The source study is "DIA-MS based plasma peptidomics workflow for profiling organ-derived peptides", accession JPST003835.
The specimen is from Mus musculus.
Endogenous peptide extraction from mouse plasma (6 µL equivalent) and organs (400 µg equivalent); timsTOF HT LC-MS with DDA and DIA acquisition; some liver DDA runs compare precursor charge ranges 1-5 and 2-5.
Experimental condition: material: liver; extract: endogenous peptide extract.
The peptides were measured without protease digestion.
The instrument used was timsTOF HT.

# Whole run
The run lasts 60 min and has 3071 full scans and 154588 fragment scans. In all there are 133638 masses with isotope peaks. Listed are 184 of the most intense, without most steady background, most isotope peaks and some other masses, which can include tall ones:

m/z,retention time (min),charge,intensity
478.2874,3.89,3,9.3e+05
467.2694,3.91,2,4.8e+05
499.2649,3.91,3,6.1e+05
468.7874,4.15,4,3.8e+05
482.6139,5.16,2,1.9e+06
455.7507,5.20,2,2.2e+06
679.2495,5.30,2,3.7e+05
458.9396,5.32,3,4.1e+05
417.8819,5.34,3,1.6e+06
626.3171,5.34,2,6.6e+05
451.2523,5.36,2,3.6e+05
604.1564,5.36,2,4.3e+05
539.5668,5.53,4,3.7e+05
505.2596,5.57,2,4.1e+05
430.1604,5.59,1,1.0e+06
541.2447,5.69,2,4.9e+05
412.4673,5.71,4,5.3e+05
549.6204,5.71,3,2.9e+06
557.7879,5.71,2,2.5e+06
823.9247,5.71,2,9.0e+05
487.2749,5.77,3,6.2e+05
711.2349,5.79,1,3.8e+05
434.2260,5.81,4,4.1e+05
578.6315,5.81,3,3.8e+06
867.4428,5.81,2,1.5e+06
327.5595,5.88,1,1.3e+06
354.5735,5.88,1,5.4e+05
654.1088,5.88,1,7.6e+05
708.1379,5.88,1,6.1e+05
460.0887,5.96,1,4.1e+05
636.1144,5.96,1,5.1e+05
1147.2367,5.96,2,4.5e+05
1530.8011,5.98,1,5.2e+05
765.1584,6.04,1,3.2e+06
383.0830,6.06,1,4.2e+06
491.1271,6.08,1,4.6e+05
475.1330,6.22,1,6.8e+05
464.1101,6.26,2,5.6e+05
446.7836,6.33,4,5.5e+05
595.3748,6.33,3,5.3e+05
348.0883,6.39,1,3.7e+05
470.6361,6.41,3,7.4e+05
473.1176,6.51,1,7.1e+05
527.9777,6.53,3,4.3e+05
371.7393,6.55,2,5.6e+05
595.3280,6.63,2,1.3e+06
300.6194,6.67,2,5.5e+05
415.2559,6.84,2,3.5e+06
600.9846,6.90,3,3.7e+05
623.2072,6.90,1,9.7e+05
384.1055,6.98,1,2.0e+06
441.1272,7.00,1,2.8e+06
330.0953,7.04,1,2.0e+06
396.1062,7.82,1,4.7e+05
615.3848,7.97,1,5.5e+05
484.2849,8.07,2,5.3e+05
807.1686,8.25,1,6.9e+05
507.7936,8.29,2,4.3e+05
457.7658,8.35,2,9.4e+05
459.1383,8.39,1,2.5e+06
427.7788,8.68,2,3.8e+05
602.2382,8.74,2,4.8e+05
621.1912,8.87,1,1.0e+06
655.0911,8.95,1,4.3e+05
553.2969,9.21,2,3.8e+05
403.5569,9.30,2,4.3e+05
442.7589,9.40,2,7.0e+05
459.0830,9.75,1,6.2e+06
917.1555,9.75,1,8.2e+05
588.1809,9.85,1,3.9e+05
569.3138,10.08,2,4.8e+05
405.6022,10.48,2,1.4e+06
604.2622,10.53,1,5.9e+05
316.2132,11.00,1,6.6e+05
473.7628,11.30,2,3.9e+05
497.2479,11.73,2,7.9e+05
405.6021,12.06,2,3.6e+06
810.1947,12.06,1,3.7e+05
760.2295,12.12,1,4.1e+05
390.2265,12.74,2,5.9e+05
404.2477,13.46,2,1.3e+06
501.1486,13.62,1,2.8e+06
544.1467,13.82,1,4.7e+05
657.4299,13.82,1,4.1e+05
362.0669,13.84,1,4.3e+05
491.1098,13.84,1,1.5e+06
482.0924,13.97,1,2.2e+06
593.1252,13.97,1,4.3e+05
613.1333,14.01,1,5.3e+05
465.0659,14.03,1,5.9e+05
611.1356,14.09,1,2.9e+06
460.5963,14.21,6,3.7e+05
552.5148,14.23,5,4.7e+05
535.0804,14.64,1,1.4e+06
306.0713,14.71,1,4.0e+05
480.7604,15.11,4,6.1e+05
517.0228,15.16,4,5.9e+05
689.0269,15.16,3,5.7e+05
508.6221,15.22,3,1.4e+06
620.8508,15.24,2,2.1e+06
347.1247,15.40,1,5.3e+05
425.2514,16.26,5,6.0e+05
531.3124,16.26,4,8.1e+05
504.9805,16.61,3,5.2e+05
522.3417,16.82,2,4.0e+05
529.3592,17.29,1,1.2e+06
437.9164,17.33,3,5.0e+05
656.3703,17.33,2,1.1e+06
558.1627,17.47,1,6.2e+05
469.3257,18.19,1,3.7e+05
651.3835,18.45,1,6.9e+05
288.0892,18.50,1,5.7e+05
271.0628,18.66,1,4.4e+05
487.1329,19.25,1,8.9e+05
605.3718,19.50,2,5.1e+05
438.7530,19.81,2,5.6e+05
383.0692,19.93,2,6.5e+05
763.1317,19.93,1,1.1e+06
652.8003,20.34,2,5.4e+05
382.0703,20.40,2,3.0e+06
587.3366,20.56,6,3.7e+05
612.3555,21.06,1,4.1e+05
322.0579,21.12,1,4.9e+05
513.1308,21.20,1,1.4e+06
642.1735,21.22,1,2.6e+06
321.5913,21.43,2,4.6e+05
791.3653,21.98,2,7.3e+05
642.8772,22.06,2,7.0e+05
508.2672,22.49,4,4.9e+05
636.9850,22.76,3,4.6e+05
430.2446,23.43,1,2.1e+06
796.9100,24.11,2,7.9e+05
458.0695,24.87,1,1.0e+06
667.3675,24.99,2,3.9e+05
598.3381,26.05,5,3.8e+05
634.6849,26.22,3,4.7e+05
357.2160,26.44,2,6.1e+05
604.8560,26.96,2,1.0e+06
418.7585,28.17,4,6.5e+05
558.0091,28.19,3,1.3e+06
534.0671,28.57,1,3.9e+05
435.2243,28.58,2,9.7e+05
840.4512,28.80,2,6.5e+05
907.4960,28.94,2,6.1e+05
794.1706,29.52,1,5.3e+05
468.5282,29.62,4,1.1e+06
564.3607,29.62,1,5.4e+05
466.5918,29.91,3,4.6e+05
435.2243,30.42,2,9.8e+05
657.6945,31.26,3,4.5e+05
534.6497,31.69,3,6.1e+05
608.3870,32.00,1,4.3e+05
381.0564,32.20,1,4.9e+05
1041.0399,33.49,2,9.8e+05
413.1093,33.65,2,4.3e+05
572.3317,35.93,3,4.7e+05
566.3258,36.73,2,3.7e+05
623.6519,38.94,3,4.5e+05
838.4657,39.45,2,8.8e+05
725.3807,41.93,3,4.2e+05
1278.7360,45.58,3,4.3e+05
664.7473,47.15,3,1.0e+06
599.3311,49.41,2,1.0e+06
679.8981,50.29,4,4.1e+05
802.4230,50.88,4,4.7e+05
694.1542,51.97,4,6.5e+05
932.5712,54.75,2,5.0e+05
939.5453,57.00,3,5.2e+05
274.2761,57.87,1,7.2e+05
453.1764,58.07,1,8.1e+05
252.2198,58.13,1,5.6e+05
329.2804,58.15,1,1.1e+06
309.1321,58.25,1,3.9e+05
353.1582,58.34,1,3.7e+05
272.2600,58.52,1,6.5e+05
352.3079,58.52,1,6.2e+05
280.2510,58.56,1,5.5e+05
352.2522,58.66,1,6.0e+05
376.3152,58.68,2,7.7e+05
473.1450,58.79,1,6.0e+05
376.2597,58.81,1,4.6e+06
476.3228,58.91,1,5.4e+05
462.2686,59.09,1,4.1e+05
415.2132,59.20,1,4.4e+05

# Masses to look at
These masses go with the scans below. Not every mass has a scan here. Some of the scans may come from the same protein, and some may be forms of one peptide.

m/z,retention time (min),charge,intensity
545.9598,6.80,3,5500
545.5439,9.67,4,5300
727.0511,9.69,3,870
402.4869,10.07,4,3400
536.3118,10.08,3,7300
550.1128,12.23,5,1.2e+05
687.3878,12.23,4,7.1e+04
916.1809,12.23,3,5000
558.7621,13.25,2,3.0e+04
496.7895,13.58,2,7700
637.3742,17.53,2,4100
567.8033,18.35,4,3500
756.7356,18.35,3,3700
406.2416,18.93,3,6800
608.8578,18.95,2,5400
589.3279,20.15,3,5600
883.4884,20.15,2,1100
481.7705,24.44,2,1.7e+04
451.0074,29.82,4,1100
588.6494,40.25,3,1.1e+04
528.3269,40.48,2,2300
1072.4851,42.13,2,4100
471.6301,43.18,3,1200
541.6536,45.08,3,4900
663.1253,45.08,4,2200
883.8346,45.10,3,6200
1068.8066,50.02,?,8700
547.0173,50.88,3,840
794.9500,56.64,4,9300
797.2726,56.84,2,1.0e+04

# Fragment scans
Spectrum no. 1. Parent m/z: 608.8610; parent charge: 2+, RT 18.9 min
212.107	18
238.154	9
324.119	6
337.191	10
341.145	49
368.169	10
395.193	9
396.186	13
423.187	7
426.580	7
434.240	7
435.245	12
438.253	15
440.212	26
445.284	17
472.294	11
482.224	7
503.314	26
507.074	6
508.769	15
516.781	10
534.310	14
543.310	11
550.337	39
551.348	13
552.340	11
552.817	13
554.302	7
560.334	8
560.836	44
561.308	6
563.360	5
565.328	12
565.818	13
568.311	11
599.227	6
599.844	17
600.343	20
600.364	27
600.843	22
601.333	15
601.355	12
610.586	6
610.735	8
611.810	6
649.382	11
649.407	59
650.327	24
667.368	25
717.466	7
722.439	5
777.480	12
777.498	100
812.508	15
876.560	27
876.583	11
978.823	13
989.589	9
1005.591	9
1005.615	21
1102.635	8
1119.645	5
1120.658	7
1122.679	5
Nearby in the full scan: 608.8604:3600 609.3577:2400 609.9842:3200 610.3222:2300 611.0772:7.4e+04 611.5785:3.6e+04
What each peak is:
- 212.107: b2+
- 324.119: b3-NH3+
- 341.145: b3+
- 423.187: b4-NH3+
- 434.240: y3-NH3+
- 440.212: b4+
- 503.314: y8++
- 550.337: y4+
- 560.334: y9++
- 568.311: b5+
- 599.844: prec-H2O++
- 600.343: prec-NH3++
- 600.843: prec-NH3++ 13C
- 649.407: y5+
- 667.368: b6+
- 777.498: y6+
- 876.560: y7+
- 1005.615: y8+
- 1102.635: y9-NH3+
- 1119.645: y9+
- 1120.658: y9+ 13C
Likeliest peptide: PNEVKVVYLR
Confidence: 0.99
Source protein: Large ribosomal subunit protein uL11 (Rpl12, P35979)

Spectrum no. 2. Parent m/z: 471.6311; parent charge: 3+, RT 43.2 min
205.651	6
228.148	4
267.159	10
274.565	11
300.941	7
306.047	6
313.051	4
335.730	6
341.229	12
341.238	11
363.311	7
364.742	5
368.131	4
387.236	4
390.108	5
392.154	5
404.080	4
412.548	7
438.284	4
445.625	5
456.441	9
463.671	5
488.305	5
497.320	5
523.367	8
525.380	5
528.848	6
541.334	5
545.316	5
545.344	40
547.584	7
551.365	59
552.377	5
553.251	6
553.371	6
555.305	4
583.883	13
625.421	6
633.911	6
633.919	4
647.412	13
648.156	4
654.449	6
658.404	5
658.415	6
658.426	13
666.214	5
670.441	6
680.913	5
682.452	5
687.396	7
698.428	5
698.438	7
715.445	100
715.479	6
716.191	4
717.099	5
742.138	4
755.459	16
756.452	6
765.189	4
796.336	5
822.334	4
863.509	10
What each peak is:
- 228.148: b2+
- 341.229: b3+
- 438.284: b4+
- 488.305: y9++
- 541.334: b10++
- 545.344: y5+
- 551.365: b5+
- 647.412: b12++
- 658.426: y6+
- 670.441: a6+
- 698.428: y7-NH3+
- 698.438: b6+
- 715.445: y7+
- 755.459: b7+
Likeliest peptide: ARLPLFGLGRLVT
Confidence: 0.99
Source protein: Small ribosomal subunit protein mS34 (Mrps34, Q9JIK9)

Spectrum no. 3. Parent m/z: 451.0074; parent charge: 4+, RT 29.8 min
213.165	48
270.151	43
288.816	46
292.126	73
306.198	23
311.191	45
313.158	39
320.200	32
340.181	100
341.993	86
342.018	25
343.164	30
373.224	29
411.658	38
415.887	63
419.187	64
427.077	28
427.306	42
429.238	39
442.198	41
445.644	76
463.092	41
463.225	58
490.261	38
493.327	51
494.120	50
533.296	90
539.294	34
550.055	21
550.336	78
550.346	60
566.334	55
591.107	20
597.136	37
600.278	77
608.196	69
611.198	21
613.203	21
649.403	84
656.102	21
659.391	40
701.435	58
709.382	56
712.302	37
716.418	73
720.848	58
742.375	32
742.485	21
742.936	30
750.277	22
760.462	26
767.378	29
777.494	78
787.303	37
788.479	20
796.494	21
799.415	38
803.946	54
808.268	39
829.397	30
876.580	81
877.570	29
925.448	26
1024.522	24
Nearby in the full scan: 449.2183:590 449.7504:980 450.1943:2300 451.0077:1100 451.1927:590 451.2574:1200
Compared with scan 1, this peptide measures about 584.29 Da heavier. Shared peaks include that scan's y4+, y5+, y6+ and y7+. Shifted by that mass: that scan's b3+ to 925.448 (b8+ here), b4+ to 1024.522 (b9+ here).
What each peak is:
- 463.225: b8++
- 550.336: y4+
- 649.403: y5+
- 760.462: y6-NH3+
- 777.494: y6+
- 803.946: y13++
- 876.580: y7+
- 925.448: b8+
- 1024.522: b9+
Likeliest peptide: PPKFDPNEVKVVYLR
Confidence: 0.90
Source protein: Large ribosomal subunit protein uL11 (Rpl12, P35979)

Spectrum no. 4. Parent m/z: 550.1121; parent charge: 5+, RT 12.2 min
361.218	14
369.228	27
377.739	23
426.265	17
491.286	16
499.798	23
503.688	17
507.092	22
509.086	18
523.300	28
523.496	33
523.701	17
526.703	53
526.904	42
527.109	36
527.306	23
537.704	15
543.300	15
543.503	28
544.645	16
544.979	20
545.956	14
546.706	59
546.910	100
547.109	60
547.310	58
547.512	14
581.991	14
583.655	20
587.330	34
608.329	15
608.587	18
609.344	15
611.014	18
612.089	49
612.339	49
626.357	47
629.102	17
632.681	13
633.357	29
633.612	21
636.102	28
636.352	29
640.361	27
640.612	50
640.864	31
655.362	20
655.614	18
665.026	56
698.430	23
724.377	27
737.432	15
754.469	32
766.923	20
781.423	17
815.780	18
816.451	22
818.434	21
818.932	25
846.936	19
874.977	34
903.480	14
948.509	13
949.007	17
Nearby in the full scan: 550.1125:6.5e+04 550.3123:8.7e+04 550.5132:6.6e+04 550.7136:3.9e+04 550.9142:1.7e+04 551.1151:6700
What each peak is:
- 369.228: b6-NH3++
- 377.739: b6++
- 426.265: b7++
- 491.286: b8-NH3++
- 499.798: b8++
- 527.306: internal RKNQ
- 544.645: b14+++
- 544.979: b14+++ 13C
- 545.956: y15+++
- 546.706: prec-NH3^5
- 546.910: prec-NH3^5 13C
- 547.109: prec-NH3^5 13C2
- 547.310: prec-NH3^5 13C3
- 583.655: y16+++
- 587.330: b15+++
- 611.014: b16+++
- 632.681: y17+++
- 665.026: y18+++
- 754.469: b6+
- 815.780: b21+++
- 818.434: y15++
- 818.932: y15++ 13C
- 874.977: y16++
- 948.509: y17++
- 949.007: y17++ 13C
Likeliest peptide: KVRKNQPFLGYRGSQAESNRKLVA
Confidence: 0.90
Source protein: Long-chain fatty acid transport protein 5 (Slc27a5, Q4LDG0)

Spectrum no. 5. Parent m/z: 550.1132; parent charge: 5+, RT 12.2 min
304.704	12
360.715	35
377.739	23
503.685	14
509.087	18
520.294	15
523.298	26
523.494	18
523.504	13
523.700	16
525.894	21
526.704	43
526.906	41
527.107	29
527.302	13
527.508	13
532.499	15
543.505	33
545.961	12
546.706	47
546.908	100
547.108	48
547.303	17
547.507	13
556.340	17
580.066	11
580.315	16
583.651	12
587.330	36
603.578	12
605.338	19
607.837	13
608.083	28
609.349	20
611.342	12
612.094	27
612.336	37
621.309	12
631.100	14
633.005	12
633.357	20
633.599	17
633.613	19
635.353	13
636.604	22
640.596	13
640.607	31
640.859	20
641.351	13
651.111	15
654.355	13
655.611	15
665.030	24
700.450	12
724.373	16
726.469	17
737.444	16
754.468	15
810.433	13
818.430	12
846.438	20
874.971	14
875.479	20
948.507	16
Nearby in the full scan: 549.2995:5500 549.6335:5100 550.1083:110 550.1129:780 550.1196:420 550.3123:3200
Same precursor as scan 4 and at about the same time. Shared peaks include scan 4's b6++, b15+++, y15++, y15+++, y16++, y16+++, y17++ and y18+++.
What each peak is:
- 304.704: b5-H2O++
- 377.739: b6++
- 545.961: y15+++
- 546.706: prec-NH3^5
- 546.908: prec-NH3^5 13C
- 547.108: prec-NH3^5 13C2
- 556.340: b9++
- 583.651: y16+++
- 587.330: b15+++
- 665.030: y18+++
- 700.450: y6+
- 726.469: a6+
- 737.444: b6-NH3+
- 754.468: b6+
- 818.430: y15++
- 874.971: y16++
- 875.479: y16++ 13C
- 948.507: y17++
Likeliest peptide: KVRKNQPFLGYRGSQAESNRKLVA
Confidence: 0.90
Source protein: Long-chain fatty acid transport protein 5 (Slc27a5, Q4LDG0)

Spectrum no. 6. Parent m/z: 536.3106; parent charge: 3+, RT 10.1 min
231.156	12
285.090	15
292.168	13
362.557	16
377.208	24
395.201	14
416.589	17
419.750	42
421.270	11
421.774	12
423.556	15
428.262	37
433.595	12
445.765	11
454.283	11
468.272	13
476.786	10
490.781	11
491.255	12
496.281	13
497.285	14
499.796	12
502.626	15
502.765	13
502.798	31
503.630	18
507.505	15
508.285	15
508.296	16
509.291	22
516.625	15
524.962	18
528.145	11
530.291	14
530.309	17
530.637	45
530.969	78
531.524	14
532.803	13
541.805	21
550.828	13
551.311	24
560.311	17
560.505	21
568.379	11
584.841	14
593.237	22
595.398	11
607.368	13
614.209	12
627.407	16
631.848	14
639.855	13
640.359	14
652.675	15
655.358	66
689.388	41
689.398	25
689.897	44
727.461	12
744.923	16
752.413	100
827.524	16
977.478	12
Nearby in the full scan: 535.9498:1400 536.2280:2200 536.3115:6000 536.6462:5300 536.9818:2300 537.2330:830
What each peak is:
- 395.201: y3+
- 419.750: b7-NH3++
- 428.262: b7++
- 468.272: b8-NH3++
- 476.786: b8++
- 491.255: y4-NH3+
- 502.626: y12+++
- 508.285: y4+
- 530.309: prec-H2O+++
- 530.637: prec-NH3+++
- 530.969: prec-NH3+++ 13C
- 541.805: b9-NH3++
- 595.398: b5-H2O+
- 639.855: y10++
- 640.359: y10++ 13C
- 655.358: y5+
- 689.388: y11++
- 727.461: b6+
- 744.923: y12-NH3++
- 752.413: y6+
- 977.478: y8-NH3+
Likeliest peptide: TKVRKNQPFLGYR
Confidence: 0.99
Source protein: Long-chain fatty acid transport protein 5 (Slc27a5, Q4LDG0)

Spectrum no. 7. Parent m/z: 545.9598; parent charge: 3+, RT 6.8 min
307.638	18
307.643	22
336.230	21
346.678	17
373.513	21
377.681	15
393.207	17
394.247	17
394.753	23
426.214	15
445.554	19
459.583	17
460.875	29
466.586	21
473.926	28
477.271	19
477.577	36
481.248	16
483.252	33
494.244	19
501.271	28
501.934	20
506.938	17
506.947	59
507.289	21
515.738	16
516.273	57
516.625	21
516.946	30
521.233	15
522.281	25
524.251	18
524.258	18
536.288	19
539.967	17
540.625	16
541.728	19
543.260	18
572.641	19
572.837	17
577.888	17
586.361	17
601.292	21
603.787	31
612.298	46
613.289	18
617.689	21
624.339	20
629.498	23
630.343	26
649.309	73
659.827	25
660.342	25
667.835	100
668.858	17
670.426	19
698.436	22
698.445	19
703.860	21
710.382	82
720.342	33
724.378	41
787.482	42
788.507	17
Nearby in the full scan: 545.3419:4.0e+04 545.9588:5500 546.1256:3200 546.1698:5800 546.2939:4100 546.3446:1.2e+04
What each peak is:
- 394.247: y7++
- 603.787: b11++
- 630.343: y12++
- 649.309: b6+
- 667.835: b12++
- 720.342: b7+
- 724.378: b13++
- 787.482: y7+
Likeliest peptide: GYRGSQAESNRKLVA
Confidence: 0.99
Source protein: Long-chain fatty acid transport protein 5 (Slc27a5, Q4LDG0)

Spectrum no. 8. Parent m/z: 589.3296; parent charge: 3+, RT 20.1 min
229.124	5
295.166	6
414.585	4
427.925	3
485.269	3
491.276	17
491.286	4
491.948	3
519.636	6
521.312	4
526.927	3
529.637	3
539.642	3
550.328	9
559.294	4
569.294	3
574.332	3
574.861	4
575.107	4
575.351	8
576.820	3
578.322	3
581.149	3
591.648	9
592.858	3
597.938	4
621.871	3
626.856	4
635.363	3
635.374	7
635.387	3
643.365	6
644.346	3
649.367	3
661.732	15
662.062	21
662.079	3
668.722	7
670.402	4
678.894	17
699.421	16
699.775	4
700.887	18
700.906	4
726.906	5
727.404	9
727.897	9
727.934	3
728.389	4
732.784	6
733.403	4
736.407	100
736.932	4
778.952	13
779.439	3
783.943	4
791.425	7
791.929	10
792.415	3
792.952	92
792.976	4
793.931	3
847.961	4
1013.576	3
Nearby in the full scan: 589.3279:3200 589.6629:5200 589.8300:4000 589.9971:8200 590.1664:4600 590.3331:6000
What each peak is:
- 295.166: y2+
- 550.328: b10++
- 626.856: b12-NH3++
- 635.374: b12++
- 643.365: b6+
- 678.894: b13++
- 727.404: b14-H2O++
- 727.897: b14-NH3++
- 736.407: b14++
- 783.943: b15-H2O++
- 791.425: y14++
- 791.929: y14++ 13C
- 792.952: b15++
- 847.961: y15++
Likeliest peptide: ALMQKARKTAGLSDLY
Confidence: 0.99
Source protein: Tumor susceptibility gene 101 protein (Tsg101, Q61187)

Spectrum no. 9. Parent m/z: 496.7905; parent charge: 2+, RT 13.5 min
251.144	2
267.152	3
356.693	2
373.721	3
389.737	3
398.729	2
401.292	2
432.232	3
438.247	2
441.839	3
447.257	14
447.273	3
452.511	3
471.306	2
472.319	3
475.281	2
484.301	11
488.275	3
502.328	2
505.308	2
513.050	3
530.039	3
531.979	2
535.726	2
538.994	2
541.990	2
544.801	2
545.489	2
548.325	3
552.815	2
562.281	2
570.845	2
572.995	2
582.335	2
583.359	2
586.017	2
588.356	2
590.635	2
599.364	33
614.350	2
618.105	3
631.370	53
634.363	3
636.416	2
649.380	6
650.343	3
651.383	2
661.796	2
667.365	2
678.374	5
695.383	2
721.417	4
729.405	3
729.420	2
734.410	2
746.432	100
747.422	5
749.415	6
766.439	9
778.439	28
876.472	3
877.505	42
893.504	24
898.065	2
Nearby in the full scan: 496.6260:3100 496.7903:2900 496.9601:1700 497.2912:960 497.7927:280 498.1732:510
What each peak is:
- 373.721: y6++
- 447.257: y7++
- 471.306: y4+
- 484.301: internal QRAK
- 488.275: prec-NH3++
- 582.335: y5-NH3+
- 599.364: y5+
- 678.374: b5+
- 721.417: a6+
- 729.405: y6-NH3+
- 746.432: y6+
- 749.415: b6+
- 876.472: y7-NH3+
- 877.505: b7+
- 893.504: y7+
Likeliest peptide: VFFQRAKP
Confidence: 0.99
Source protein: Exportin-T (Xpot, Q9CRT8)

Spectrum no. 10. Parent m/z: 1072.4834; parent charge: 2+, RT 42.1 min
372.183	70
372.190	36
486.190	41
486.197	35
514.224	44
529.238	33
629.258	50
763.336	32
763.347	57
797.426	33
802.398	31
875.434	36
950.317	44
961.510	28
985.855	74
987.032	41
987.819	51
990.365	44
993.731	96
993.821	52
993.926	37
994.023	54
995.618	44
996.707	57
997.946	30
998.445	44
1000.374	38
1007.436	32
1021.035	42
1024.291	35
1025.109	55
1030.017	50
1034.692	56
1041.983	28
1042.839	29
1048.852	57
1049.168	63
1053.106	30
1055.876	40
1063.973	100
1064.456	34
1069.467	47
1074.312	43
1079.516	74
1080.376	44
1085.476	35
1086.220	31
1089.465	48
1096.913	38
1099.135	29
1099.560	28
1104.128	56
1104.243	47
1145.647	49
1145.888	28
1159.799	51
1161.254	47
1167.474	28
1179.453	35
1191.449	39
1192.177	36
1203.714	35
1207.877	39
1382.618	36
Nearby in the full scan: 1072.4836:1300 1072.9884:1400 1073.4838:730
What each peak is:
- 486.197: y4+
- 514.224: b5+
- 629.258: b6+
- 875.434: y7+
- 997.946: b18-NH3++
- 998.445: b18-NH3++ 13C
- 1063.973: prec-NH3++
- 1079.516: y9+
- 1382.618: b13+
Likeliest peptide: ADNVNDSTFTGFLLYHDTN
Confidence: 0.90
Source protein: Adiponectin (Adipoq, Q60994)

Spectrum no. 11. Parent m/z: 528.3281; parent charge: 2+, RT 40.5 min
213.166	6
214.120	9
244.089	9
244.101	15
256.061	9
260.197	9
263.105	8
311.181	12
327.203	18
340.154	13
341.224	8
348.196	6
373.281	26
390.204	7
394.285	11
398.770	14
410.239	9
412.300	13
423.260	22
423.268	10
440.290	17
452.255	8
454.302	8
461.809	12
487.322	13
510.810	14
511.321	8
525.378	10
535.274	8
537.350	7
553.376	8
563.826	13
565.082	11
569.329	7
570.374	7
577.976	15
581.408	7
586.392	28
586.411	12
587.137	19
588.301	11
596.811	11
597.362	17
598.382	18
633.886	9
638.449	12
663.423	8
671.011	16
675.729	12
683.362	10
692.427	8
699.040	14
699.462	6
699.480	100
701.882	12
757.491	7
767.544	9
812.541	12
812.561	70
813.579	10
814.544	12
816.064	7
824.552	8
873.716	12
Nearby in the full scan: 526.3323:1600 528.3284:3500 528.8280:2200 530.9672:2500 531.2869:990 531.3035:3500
What each peak is:
- 260.197: y2+
- 327.203: internal IVN
- 340.154: b3-NH3+
- 373.281: y3+
- 452.255: b4-H2O+
- 454.302: internal QLIV
- 487.322: y4+
- 569.329: b5+
- 586.392: y5+
- 699.480: y6+
- 812.561: y7+
Likeliest peptide: DQLIVNLLK
Confidence: 0.99
Source protein: L-lactate dehydrogenase A chain (Ldha, P06151)

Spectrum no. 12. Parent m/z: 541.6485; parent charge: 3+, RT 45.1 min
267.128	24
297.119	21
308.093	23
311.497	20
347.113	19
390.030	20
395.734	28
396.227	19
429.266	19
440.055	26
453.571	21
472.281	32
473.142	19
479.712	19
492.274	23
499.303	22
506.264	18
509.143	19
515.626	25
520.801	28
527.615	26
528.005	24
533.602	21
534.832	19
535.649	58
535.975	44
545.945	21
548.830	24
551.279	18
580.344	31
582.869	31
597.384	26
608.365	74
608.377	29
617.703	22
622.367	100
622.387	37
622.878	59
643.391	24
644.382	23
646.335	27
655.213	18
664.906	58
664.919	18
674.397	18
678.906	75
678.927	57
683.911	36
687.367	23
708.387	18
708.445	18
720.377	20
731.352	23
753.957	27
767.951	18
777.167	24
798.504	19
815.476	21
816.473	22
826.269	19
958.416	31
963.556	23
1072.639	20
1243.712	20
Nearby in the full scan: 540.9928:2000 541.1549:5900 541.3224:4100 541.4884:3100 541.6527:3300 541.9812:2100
What each peak is:
- 535.649: prec-H2O+++
- 535.975: prec-NH3+++
- 548.830: b10++
- 622.367: b11++
- 678.906: b12++
- 815.476: b7+
- 816.473: b7+ 13C
- 1243.712: b11+
Likeliest peptide: ATIKWKSPAIFIFT
Confidence: 0.90
Source protein: Long-chain fatty acid transport protein 5 (Slc27a5, Q4LDG0)

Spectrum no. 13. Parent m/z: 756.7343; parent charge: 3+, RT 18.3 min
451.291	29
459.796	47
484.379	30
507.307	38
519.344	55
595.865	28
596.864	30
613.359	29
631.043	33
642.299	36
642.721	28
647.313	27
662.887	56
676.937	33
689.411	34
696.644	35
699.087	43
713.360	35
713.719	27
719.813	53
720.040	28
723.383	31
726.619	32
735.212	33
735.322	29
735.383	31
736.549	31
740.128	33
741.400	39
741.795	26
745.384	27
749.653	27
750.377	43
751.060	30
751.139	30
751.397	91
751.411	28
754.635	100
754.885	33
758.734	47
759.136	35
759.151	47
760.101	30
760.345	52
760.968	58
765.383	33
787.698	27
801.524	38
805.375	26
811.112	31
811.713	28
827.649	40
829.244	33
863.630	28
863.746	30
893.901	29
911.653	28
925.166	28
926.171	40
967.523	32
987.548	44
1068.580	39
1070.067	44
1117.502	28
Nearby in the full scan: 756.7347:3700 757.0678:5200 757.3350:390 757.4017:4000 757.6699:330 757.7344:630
What each peak is:
- 459.796: b8++
- 662.887: b12++
- 751.060: prec-NH3+++
- 1068.580: b18++
Likeliest peptide: KVIKSYAKFSATPRYMTYN
Confidence: 0.60
Source protein: 26S proteasome regulatory subunit 7 (Psmc2, P46471), if the peptide is right

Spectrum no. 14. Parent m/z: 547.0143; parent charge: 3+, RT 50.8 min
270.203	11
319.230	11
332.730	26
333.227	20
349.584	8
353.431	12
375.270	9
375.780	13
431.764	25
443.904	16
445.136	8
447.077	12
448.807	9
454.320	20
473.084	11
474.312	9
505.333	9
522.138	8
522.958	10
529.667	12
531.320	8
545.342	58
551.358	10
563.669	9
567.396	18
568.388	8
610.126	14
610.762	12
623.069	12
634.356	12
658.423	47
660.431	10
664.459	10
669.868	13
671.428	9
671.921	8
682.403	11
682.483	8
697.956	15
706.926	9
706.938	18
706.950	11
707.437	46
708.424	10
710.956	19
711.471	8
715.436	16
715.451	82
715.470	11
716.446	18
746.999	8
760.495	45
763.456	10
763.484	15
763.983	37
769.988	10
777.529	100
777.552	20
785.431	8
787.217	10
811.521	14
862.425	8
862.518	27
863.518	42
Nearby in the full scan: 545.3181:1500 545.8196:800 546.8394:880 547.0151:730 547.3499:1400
Against scan 2, the neutral mass is about 226.15 Da heavier. The peaks in common include that scan's y5+, y6+ and y7+. Shifted by that mass, divided by the ion's charge: scan 2's b5+ to 777.529 (b7+ here), b12++ to 760.495 (b14++ here).
What each peak is:
- 332.730: b6++
- 431.764: y8++
- 454.320: b4+
- 545.342: y5+
- 567.396: b5+
- 658.423: y6+
- 664.459: b6+
- 671.428: y12++
- 706.938: y13++
- 710.956: b13++
- 715.451: y7+
- 760.495: b14++
- 763.484: y14++
- 777.529: b7+
- 862.518: y8+
Likeliest peptide: LLARLPLFGLGRLVT
Confidence: 0.90
Source protein: Small ribosomal subunit protein mS34 (Mrps34, Q9JIK9)

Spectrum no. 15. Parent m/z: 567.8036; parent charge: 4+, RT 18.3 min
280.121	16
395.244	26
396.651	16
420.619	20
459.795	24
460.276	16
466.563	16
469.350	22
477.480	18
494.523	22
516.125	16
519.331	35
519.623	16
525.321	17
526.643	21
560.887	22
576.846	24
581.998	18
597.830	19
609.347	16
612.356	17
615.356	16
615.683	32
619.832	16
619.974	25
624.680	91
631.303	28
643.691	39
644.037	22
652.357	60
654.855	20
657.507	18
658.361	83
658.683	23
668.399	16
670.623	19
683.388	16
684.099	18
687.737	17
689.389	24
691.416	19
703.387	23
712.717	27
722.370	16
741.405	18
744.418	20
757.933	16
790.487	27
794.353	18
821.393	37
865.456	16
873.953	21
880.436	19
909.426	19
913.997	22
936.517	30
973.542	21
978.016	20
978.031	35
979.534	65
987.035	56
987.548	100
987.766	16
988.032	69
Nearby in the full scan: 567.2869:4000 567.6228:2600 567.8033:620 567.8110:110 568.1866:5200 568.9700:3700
What each peak is:
- 459.795: b8++
- 469.350: b4+
- 526.643: b14+++
- 576.846: b10++
- 612.356: b11++
- 624.680: b16+++
- 658.361: b17+++
- 712.717: b18+++
- 790.487: b7+
- 936.517: b16++
- 978.031: b17-H2O++
- 987.035: b17++
Likeliest peptide: KVIKSYAKFSATPRYMTYN
Confidence: 0.99
Source protein: 26S proteasome regulatory subunit 7 (Psmc2, P46471)

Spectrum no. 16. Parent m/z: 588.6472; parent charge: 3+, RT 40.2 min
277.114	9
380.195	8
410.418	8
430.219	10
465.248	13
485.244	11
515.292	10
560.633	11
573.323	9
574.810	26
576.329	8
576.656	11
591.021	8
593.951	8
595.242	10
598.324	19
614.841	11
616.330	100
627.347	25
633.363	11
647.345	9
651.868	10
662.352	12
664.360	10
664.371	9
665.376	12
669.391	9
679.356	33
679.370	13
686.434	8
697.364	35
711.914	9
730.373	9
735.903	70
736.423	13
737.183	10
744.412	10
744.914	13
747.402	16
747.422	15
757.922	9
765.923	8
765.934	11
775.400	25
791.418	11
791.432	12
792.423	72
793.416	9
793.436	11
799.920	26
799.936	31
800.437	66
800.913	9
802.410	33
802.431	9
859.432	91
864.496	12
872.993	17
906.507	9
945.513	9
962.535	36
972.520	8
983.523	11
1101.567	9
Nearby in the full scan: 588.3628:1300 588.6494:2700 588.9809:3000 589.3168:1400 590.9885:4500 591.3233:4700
What each peak is:
- 277.114: y2-NH3+
- 430.219: b8++
- 485.244: b5-H2O+
- 574.810: y9++
- 598.324: b6-H2O+
- 614.841: b11++
- 616.330: b6+
- 647.345: y5-NH3+
- 664.371: y5+
- 679.356: b12++
- 730.373: y12-H2O++
- 735.903: b13++
- 775.400: y6-NH3+
- 791.418: b14-NH3++
- 792.423: y6+
- 799.936: b14++
- 802.410: b7+
- 859.432: b8+
- 945.513: y8-NH3+
- 962.535: y8+
- 972.520: b9+
Likeliest peptide: KSADTLWGIQKELQF
Confidence: 0.99
Source protein: L-lactate dehydrogenase A chain (Ldha, P06151)

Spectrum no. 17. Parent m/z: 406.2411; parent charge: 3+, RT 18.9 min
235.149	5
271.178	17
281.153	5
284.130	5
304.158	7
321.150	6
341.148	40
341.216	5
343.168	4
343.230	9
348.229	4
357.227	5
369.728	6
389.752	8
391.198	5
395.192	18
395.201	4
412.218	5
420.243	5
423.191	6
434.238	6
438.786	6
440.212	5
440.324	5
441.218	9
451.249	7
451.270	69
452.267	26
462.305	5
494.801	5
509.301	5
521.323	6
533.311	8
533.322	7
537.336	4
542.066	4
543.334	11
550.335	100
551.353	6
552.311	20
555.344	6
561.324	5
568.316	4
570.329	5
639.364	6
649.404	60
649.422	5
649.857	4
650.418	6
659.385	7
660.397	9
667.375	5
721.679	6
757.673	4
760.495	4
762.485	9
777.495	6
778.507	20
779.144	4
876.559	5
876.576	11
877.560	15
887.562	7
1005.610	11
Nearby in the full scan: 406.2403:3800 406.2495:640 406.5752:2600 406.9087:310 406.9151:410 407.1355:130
The same neutral mass as scan 1, at another charge and at about the same time. Recurring here: that scan's b4+, b5+, b6+, y4+, y5+, y6+, y7+ and y8+.
What each peak is:
- 271.178: y2-NH3+
- 341.148: b3+
- 412.218: a4+
- 423.191: b4-NH3+
- 434.238: y3-NH3+
- 438.786: y7++
- 440.212: b4+
- 451.270: y3+
- 494.801: y8-NH3++
- 533.311: y4-NH3+
- 550.335: y4+
- 568.316: b5+
- 649.404: y5+
- 667.375: b6+
- 777.495: y6+
- 876.559: y7+
- 1005.610: y8+
Likeliest peptide: PNEVKVVYLR
Confidence: 0.99
Source protein: Large ribosomal subunit protein uL11 (Rpl12, P35979)

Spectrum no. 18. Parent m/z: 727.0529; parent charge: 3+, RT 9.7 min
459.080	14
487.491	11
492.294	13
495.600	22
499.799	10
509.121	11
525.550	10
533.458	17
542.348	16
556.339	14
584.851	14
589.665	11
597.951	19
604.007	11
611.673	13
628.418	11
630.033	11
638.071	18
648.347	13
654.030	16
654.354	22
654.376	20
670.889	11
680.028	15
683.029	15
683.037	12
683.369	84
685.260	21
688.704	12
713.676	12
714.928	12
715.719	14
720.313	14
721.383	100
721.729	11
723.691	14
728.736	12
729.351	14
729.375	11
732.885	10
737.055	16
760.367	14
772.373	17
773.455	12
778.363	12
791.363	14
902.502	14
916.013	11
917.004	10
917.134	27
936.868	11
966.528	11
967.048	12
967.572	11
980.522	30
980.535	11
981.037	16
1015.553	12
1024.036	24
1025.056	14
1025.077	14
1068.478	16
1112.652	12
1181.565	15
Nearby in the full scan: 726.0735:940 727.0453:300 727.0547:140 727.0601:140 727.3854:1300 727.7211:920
What each peak is:
- 499.799: b8++
- 556.339: b9++
- 584.851: b10++
- 721.383: prec-NH3+++
- 916.013: b16++
- 980.535: b17++
- 981.037: b17++ 13C
- 1024.036: b18++
- 1068.478: y10+
- 1181.565: y11+
Likeliest peptide: KVRKNQPFLGYRGSQAESN
Confidence: 0.90
Source protein: Long-chain fatty acid transport protein 5 (Slc27a5, Q4LDG0)

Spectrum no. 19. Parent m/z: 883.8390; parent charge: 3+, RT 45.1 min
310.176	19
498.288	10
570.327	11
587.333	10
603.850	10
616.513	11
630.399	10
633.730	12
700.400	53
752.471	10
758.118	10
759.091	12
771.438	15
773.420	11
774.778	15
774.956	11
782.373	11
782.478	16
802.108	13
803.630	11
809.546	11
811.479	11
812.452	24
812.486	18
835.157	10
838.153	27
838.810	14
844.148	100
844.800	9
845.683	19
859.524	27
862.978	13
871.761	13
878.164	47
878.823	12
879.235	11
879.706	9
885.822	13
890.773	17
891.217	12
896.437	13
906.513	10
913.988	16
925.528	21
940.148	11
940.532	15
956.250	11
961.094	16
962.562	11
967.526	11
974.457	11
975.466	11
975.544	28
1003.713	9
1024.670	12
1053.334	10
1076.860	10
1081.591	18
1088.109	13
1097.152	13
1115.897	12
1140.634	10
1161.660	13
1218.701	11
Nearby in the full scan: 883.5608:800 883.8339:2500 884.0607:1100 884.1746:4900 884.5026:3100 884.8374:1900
What each peak is:
- 310.176: b3-H2O+
- 700.400: y6+
- 771.438: y7+
- 774.778: y20+++
- 811.479: b14++
- 812.452: b7+
- 862.978: y15++
- 878.164: prec-NH3+++
- 925.528: b8+
- 975.544: b17++
- 1088.109: b19++
- 1161.660: y20++
Likeliest peptide: (ac)-ATLKDQLIVNLLKEEQAPQNKIT
Confidence: 0.90
Source protein: L-lactate dehydrogenase A chain (Ldha, P06151)

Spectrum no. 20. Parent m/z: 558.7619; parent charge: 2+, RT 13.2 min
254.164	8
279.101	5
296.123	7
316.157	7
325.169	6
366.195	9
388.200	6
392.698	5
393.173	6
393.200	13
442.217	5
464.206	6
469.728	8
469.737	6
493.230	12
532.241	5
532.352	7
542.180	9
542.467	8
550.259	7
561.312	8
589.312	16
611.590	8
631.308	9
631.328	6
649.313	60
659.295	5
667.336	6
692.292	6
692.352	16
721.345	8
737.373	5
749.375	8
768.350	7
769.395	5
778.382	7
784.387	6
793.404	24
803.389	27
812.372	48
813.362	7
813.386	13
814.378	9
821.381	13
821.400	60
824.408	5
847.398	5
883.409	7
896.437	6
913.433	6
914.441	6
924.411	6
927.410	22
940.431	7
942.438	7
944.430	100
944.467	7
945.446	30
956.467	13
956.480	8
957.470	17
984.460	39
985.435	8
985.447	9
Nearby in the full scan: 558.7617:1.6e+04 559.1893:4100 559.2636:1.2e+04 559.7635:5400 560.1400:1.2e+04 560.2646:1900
What each peak is:
- 279.101: y2-NH3+
- 296.123: y2+
- 464.206: y7-NH3++
- 561.312: a5+
- 589.312: b5+
- 649.313: internal PRYMT
- 793.404: a7+
- 803.389: b7-H2O+
- 812.372: internal PRYMTY
- 821.400: b7+
- 927.410: y7-NH3+
- 944.430: y7+
- 956.467: a8+
- 984.460: b8+
Likeliest peptide: ATPRYMTYN
Confidence: 0.99
Source protein: 26S proteasome regulatory subunit 7 (Psmc2, P46471)

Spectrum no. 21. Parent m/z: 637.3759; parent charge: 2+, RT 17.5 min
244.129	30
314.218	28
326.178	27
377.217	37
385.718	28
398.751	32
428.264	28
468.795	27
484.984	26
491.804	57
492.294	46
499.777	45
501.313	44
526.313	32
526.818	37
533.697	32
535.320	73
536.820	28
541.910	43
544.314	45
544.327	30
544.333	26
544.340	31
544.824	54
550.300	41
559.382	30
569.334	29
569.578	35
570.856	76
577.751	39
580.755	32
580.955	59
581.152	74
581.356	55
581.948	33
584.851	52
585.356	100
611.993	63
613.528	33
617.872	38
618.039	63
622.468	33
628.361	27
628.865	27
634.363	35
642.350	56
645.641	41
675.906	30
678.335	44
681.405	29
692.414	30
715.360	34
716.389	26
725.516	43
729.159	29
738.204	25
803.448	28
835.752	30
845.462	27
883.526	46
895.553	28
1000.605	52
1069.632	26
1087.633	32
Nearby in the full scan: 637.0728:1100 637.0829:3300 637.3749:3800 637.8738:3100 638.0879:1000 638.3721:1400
What each peak is:
- 491.804: y9-H2O++
- 492.294: y9-NH3++
- 526.313: b10-H2O++
- 526.818: b10-H2O++ 13C
- 535.320: b10++
- 544.327: y10++
- 559.382: y5+
- 584.851: b11++
- 628.361: prec-H2O++
- 628.865: prec-NH3++
- 715.360: b7+
- 1000.605: y9+
- 1069.632: b10+
- 1087.633: y10+
Likeliest peptide: SVSPSKEIKIVS
Confidence: 0.90
Source protein: DEP domain-containing mTOR-interacting protein (Deptor, Q570Y9)

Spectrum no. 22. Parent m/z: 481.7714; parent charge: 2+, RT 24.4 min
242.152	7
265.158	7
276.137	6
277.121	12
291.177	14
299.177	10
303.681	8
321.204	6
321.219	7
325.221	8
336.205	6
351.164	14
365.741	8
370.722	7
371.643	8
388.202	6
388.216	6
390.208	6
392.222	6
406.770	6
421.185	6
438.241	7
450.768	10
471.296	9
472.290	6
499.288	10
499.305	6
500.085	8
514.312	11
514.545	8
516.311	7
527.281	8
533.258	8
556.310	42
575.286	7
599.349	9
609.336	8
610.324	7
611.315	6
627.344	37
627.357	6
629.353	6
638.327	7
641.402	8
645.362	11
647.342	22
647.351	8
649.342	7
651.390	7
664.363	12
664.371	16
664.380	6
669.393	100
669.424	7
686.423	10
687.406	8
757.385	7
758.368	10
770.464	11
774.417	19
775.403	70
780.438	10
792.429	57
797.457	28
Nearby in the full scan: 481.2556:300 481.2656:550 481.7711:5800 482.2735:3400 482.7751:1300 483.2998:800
What each peak is:
- 242.152: internal IQ
- 276.137: y2-H2O+
- 277.121: y2-NH3+
- 299.177: b3+
- 388.202: y6-NH3++
- 390.208: y3-NH3+
- 499.288: internal IQKE
- 556.310: b5+
- 641.402: a6+
- 647.342: y5-NH3+
- 651.390: b6-H2O+
- 664.363: y5+
- 669.393: b6+
- 774.417: y6-H2O+
- 775.403: y6-NH3+
- 780.438: b7-NH3+
- 792.429: y6+
- 797.457: b7+
Likeliest peptide: GIQKELQF
Confidence: 0.99
Source protein: L-lactate dehydrogenase A chain (Ldha, P06151)

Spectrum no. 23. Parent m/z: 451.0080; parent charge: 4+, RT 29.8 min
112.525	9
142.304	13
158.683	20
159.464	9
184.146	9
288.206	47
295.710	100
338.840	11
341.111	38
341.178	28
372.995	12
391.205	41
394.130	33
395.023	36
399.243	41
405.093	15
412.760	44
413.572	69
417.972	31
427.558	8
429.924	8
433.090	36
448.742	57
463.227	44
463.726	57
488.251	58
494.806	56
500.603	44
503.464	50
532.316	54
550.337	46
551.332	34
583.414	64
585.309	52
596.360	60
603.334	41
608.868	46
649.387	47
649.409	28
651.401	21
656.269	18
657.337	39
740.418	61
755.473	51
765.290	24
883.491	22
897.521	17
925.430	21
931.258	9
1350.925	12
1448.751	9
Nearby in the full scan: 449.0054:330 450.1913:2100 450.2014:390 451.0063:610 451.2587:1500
Same precursor as scan 3 and at about the same time. Shared peaks include that scan's b8++, y4+ and y5+.
What each peak is:
- 288.206: y2+
- 463.227: b8++
- 494.806: y8-NH3++
- 550.337: y4+
- 551.332: y9-H2O++
- 585.309: b5+
- 608.868: y10++
- 649.409: y5+
Likeliest peptide: PPKFDPNEVKVVYLR
Confidence: 0.90
Source protein: Large ribosomal subunit protein uL11 (Rpl12, P35979)

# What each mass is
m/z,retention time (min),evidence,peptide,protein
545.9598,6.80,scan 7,GYRGSQAESNRKLVA,Slc27a5
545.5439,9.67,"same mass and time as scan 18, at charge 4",KVRKNQPFLGYRGSQAESN,Slc27a5
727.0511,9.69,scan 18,KVRKNQPFLGYRGSQAESN,Slc27a5
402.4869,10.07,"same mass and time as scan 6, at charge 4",TKVRKNQPFLGYR,Slc27a5
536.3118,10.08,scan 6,TKVRKNQPFLGYR,Slc27a5
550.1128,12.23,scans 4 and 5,KVRKNQPFLGYRGSQAESNRKLVA,Slc27a5
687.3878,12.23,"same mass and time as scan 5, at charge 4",KVRKNQPFLGYRGSQAESNRKLVA,Slc27a5
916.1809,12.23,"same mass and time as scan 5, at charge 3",KVRKNQPFLGYRGSQAESNRKLVA,Slc27a5
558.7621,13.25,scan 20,ATPRYMTYN,Psmc2
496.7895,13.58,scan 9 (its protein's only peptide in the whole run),VFFQRAKP,Xpot (rests on one peptide)
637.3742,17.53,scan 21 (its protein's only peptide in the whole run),SVSPSKEIKIVS,Deptor (rests on one peptide)
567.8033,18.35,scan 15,KVIKSYAKFSATPRYMTYN,Psmc2
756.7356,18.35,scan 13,KVIKSYAKFSATPRYMTYN (uncertain),"Psmc2, if the peptide is right"
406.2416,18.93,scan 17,PNEVKVVYLR,Rpl12
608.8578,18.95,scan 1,PNEVKVVYLR,Rpl12
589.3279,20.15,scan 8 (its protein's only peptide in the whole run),ALMQKARKTAGLSDLY,Tsg101 (rests on one peptide)
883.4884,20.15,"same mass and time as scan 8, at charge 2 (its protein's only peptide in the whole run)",ALMQKARKTAGLSDLY,Tsg101 (rests on one peptide)
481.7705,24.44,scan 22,GIQKELQF,Ldha
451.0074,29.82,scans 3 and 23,PPKFDPNEVKVVYLR,Rpl12
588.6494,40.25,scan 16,KSADTLWGIQKELQF,Ldha
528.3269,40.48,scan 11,DQLIVNLLK,Ldha
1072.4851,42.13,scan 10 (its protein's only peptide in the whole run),ADNVNDSTFTGFLLYHDTN,Adipoq (rests on one peptide)
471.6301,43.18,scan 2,ARLPLFGLGRLVT,Mrps34
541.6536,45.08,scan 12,ATIKWKSPAIFIFT,Slc27a5
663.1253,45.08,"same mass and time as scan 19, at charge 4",(ac)-ATLKDQLIVNLLKEEQAPQNKIT,Ldha
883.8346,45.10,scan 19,(ac)-ATLKDQLIVNLLKEEQAPQNKIT,Ldha
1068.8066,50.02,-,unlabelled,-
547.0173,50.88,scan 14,LLARLPLFGLGRLVT,Mrps34
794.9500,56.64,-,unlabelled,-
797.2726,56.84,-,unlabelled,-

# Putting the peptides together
- Scans 1, 3, 17 and 23: 2 peptides of Large ribosomal subunit protein uL11 (Rpl12, P35979). These scans cover residues 2-16 of its 165 residues.
- Scans 2 and 14: 2 peptides of Small ribosomal subunit protein mS34 (Mrps34, Q9JIK9). These scans cover residues 67-81 of its 218 residues.
- Scans 4, 5, 6, 7, 12 and 18: 5 peptides of Long-chain fatty acid transport protein 5 (Slc27a5, Q4LDG0). These scans cover residues 281-294 and 496-520 of its 689 residues.
- Scans 11, 16, 19 and 22: 4 peptides of L-lactate dehydrogenase A chain (Ldha, P06151). These scans cover residues 2-24 and 318-332 of its 332 residues.
- Scans 15 and 20: 2 peptides of 26S proteasome regulatory subunit 7 (Psmc2, P46471). These scans cover residues 415-433 of its 433 residues. Scan 13 may belong here too.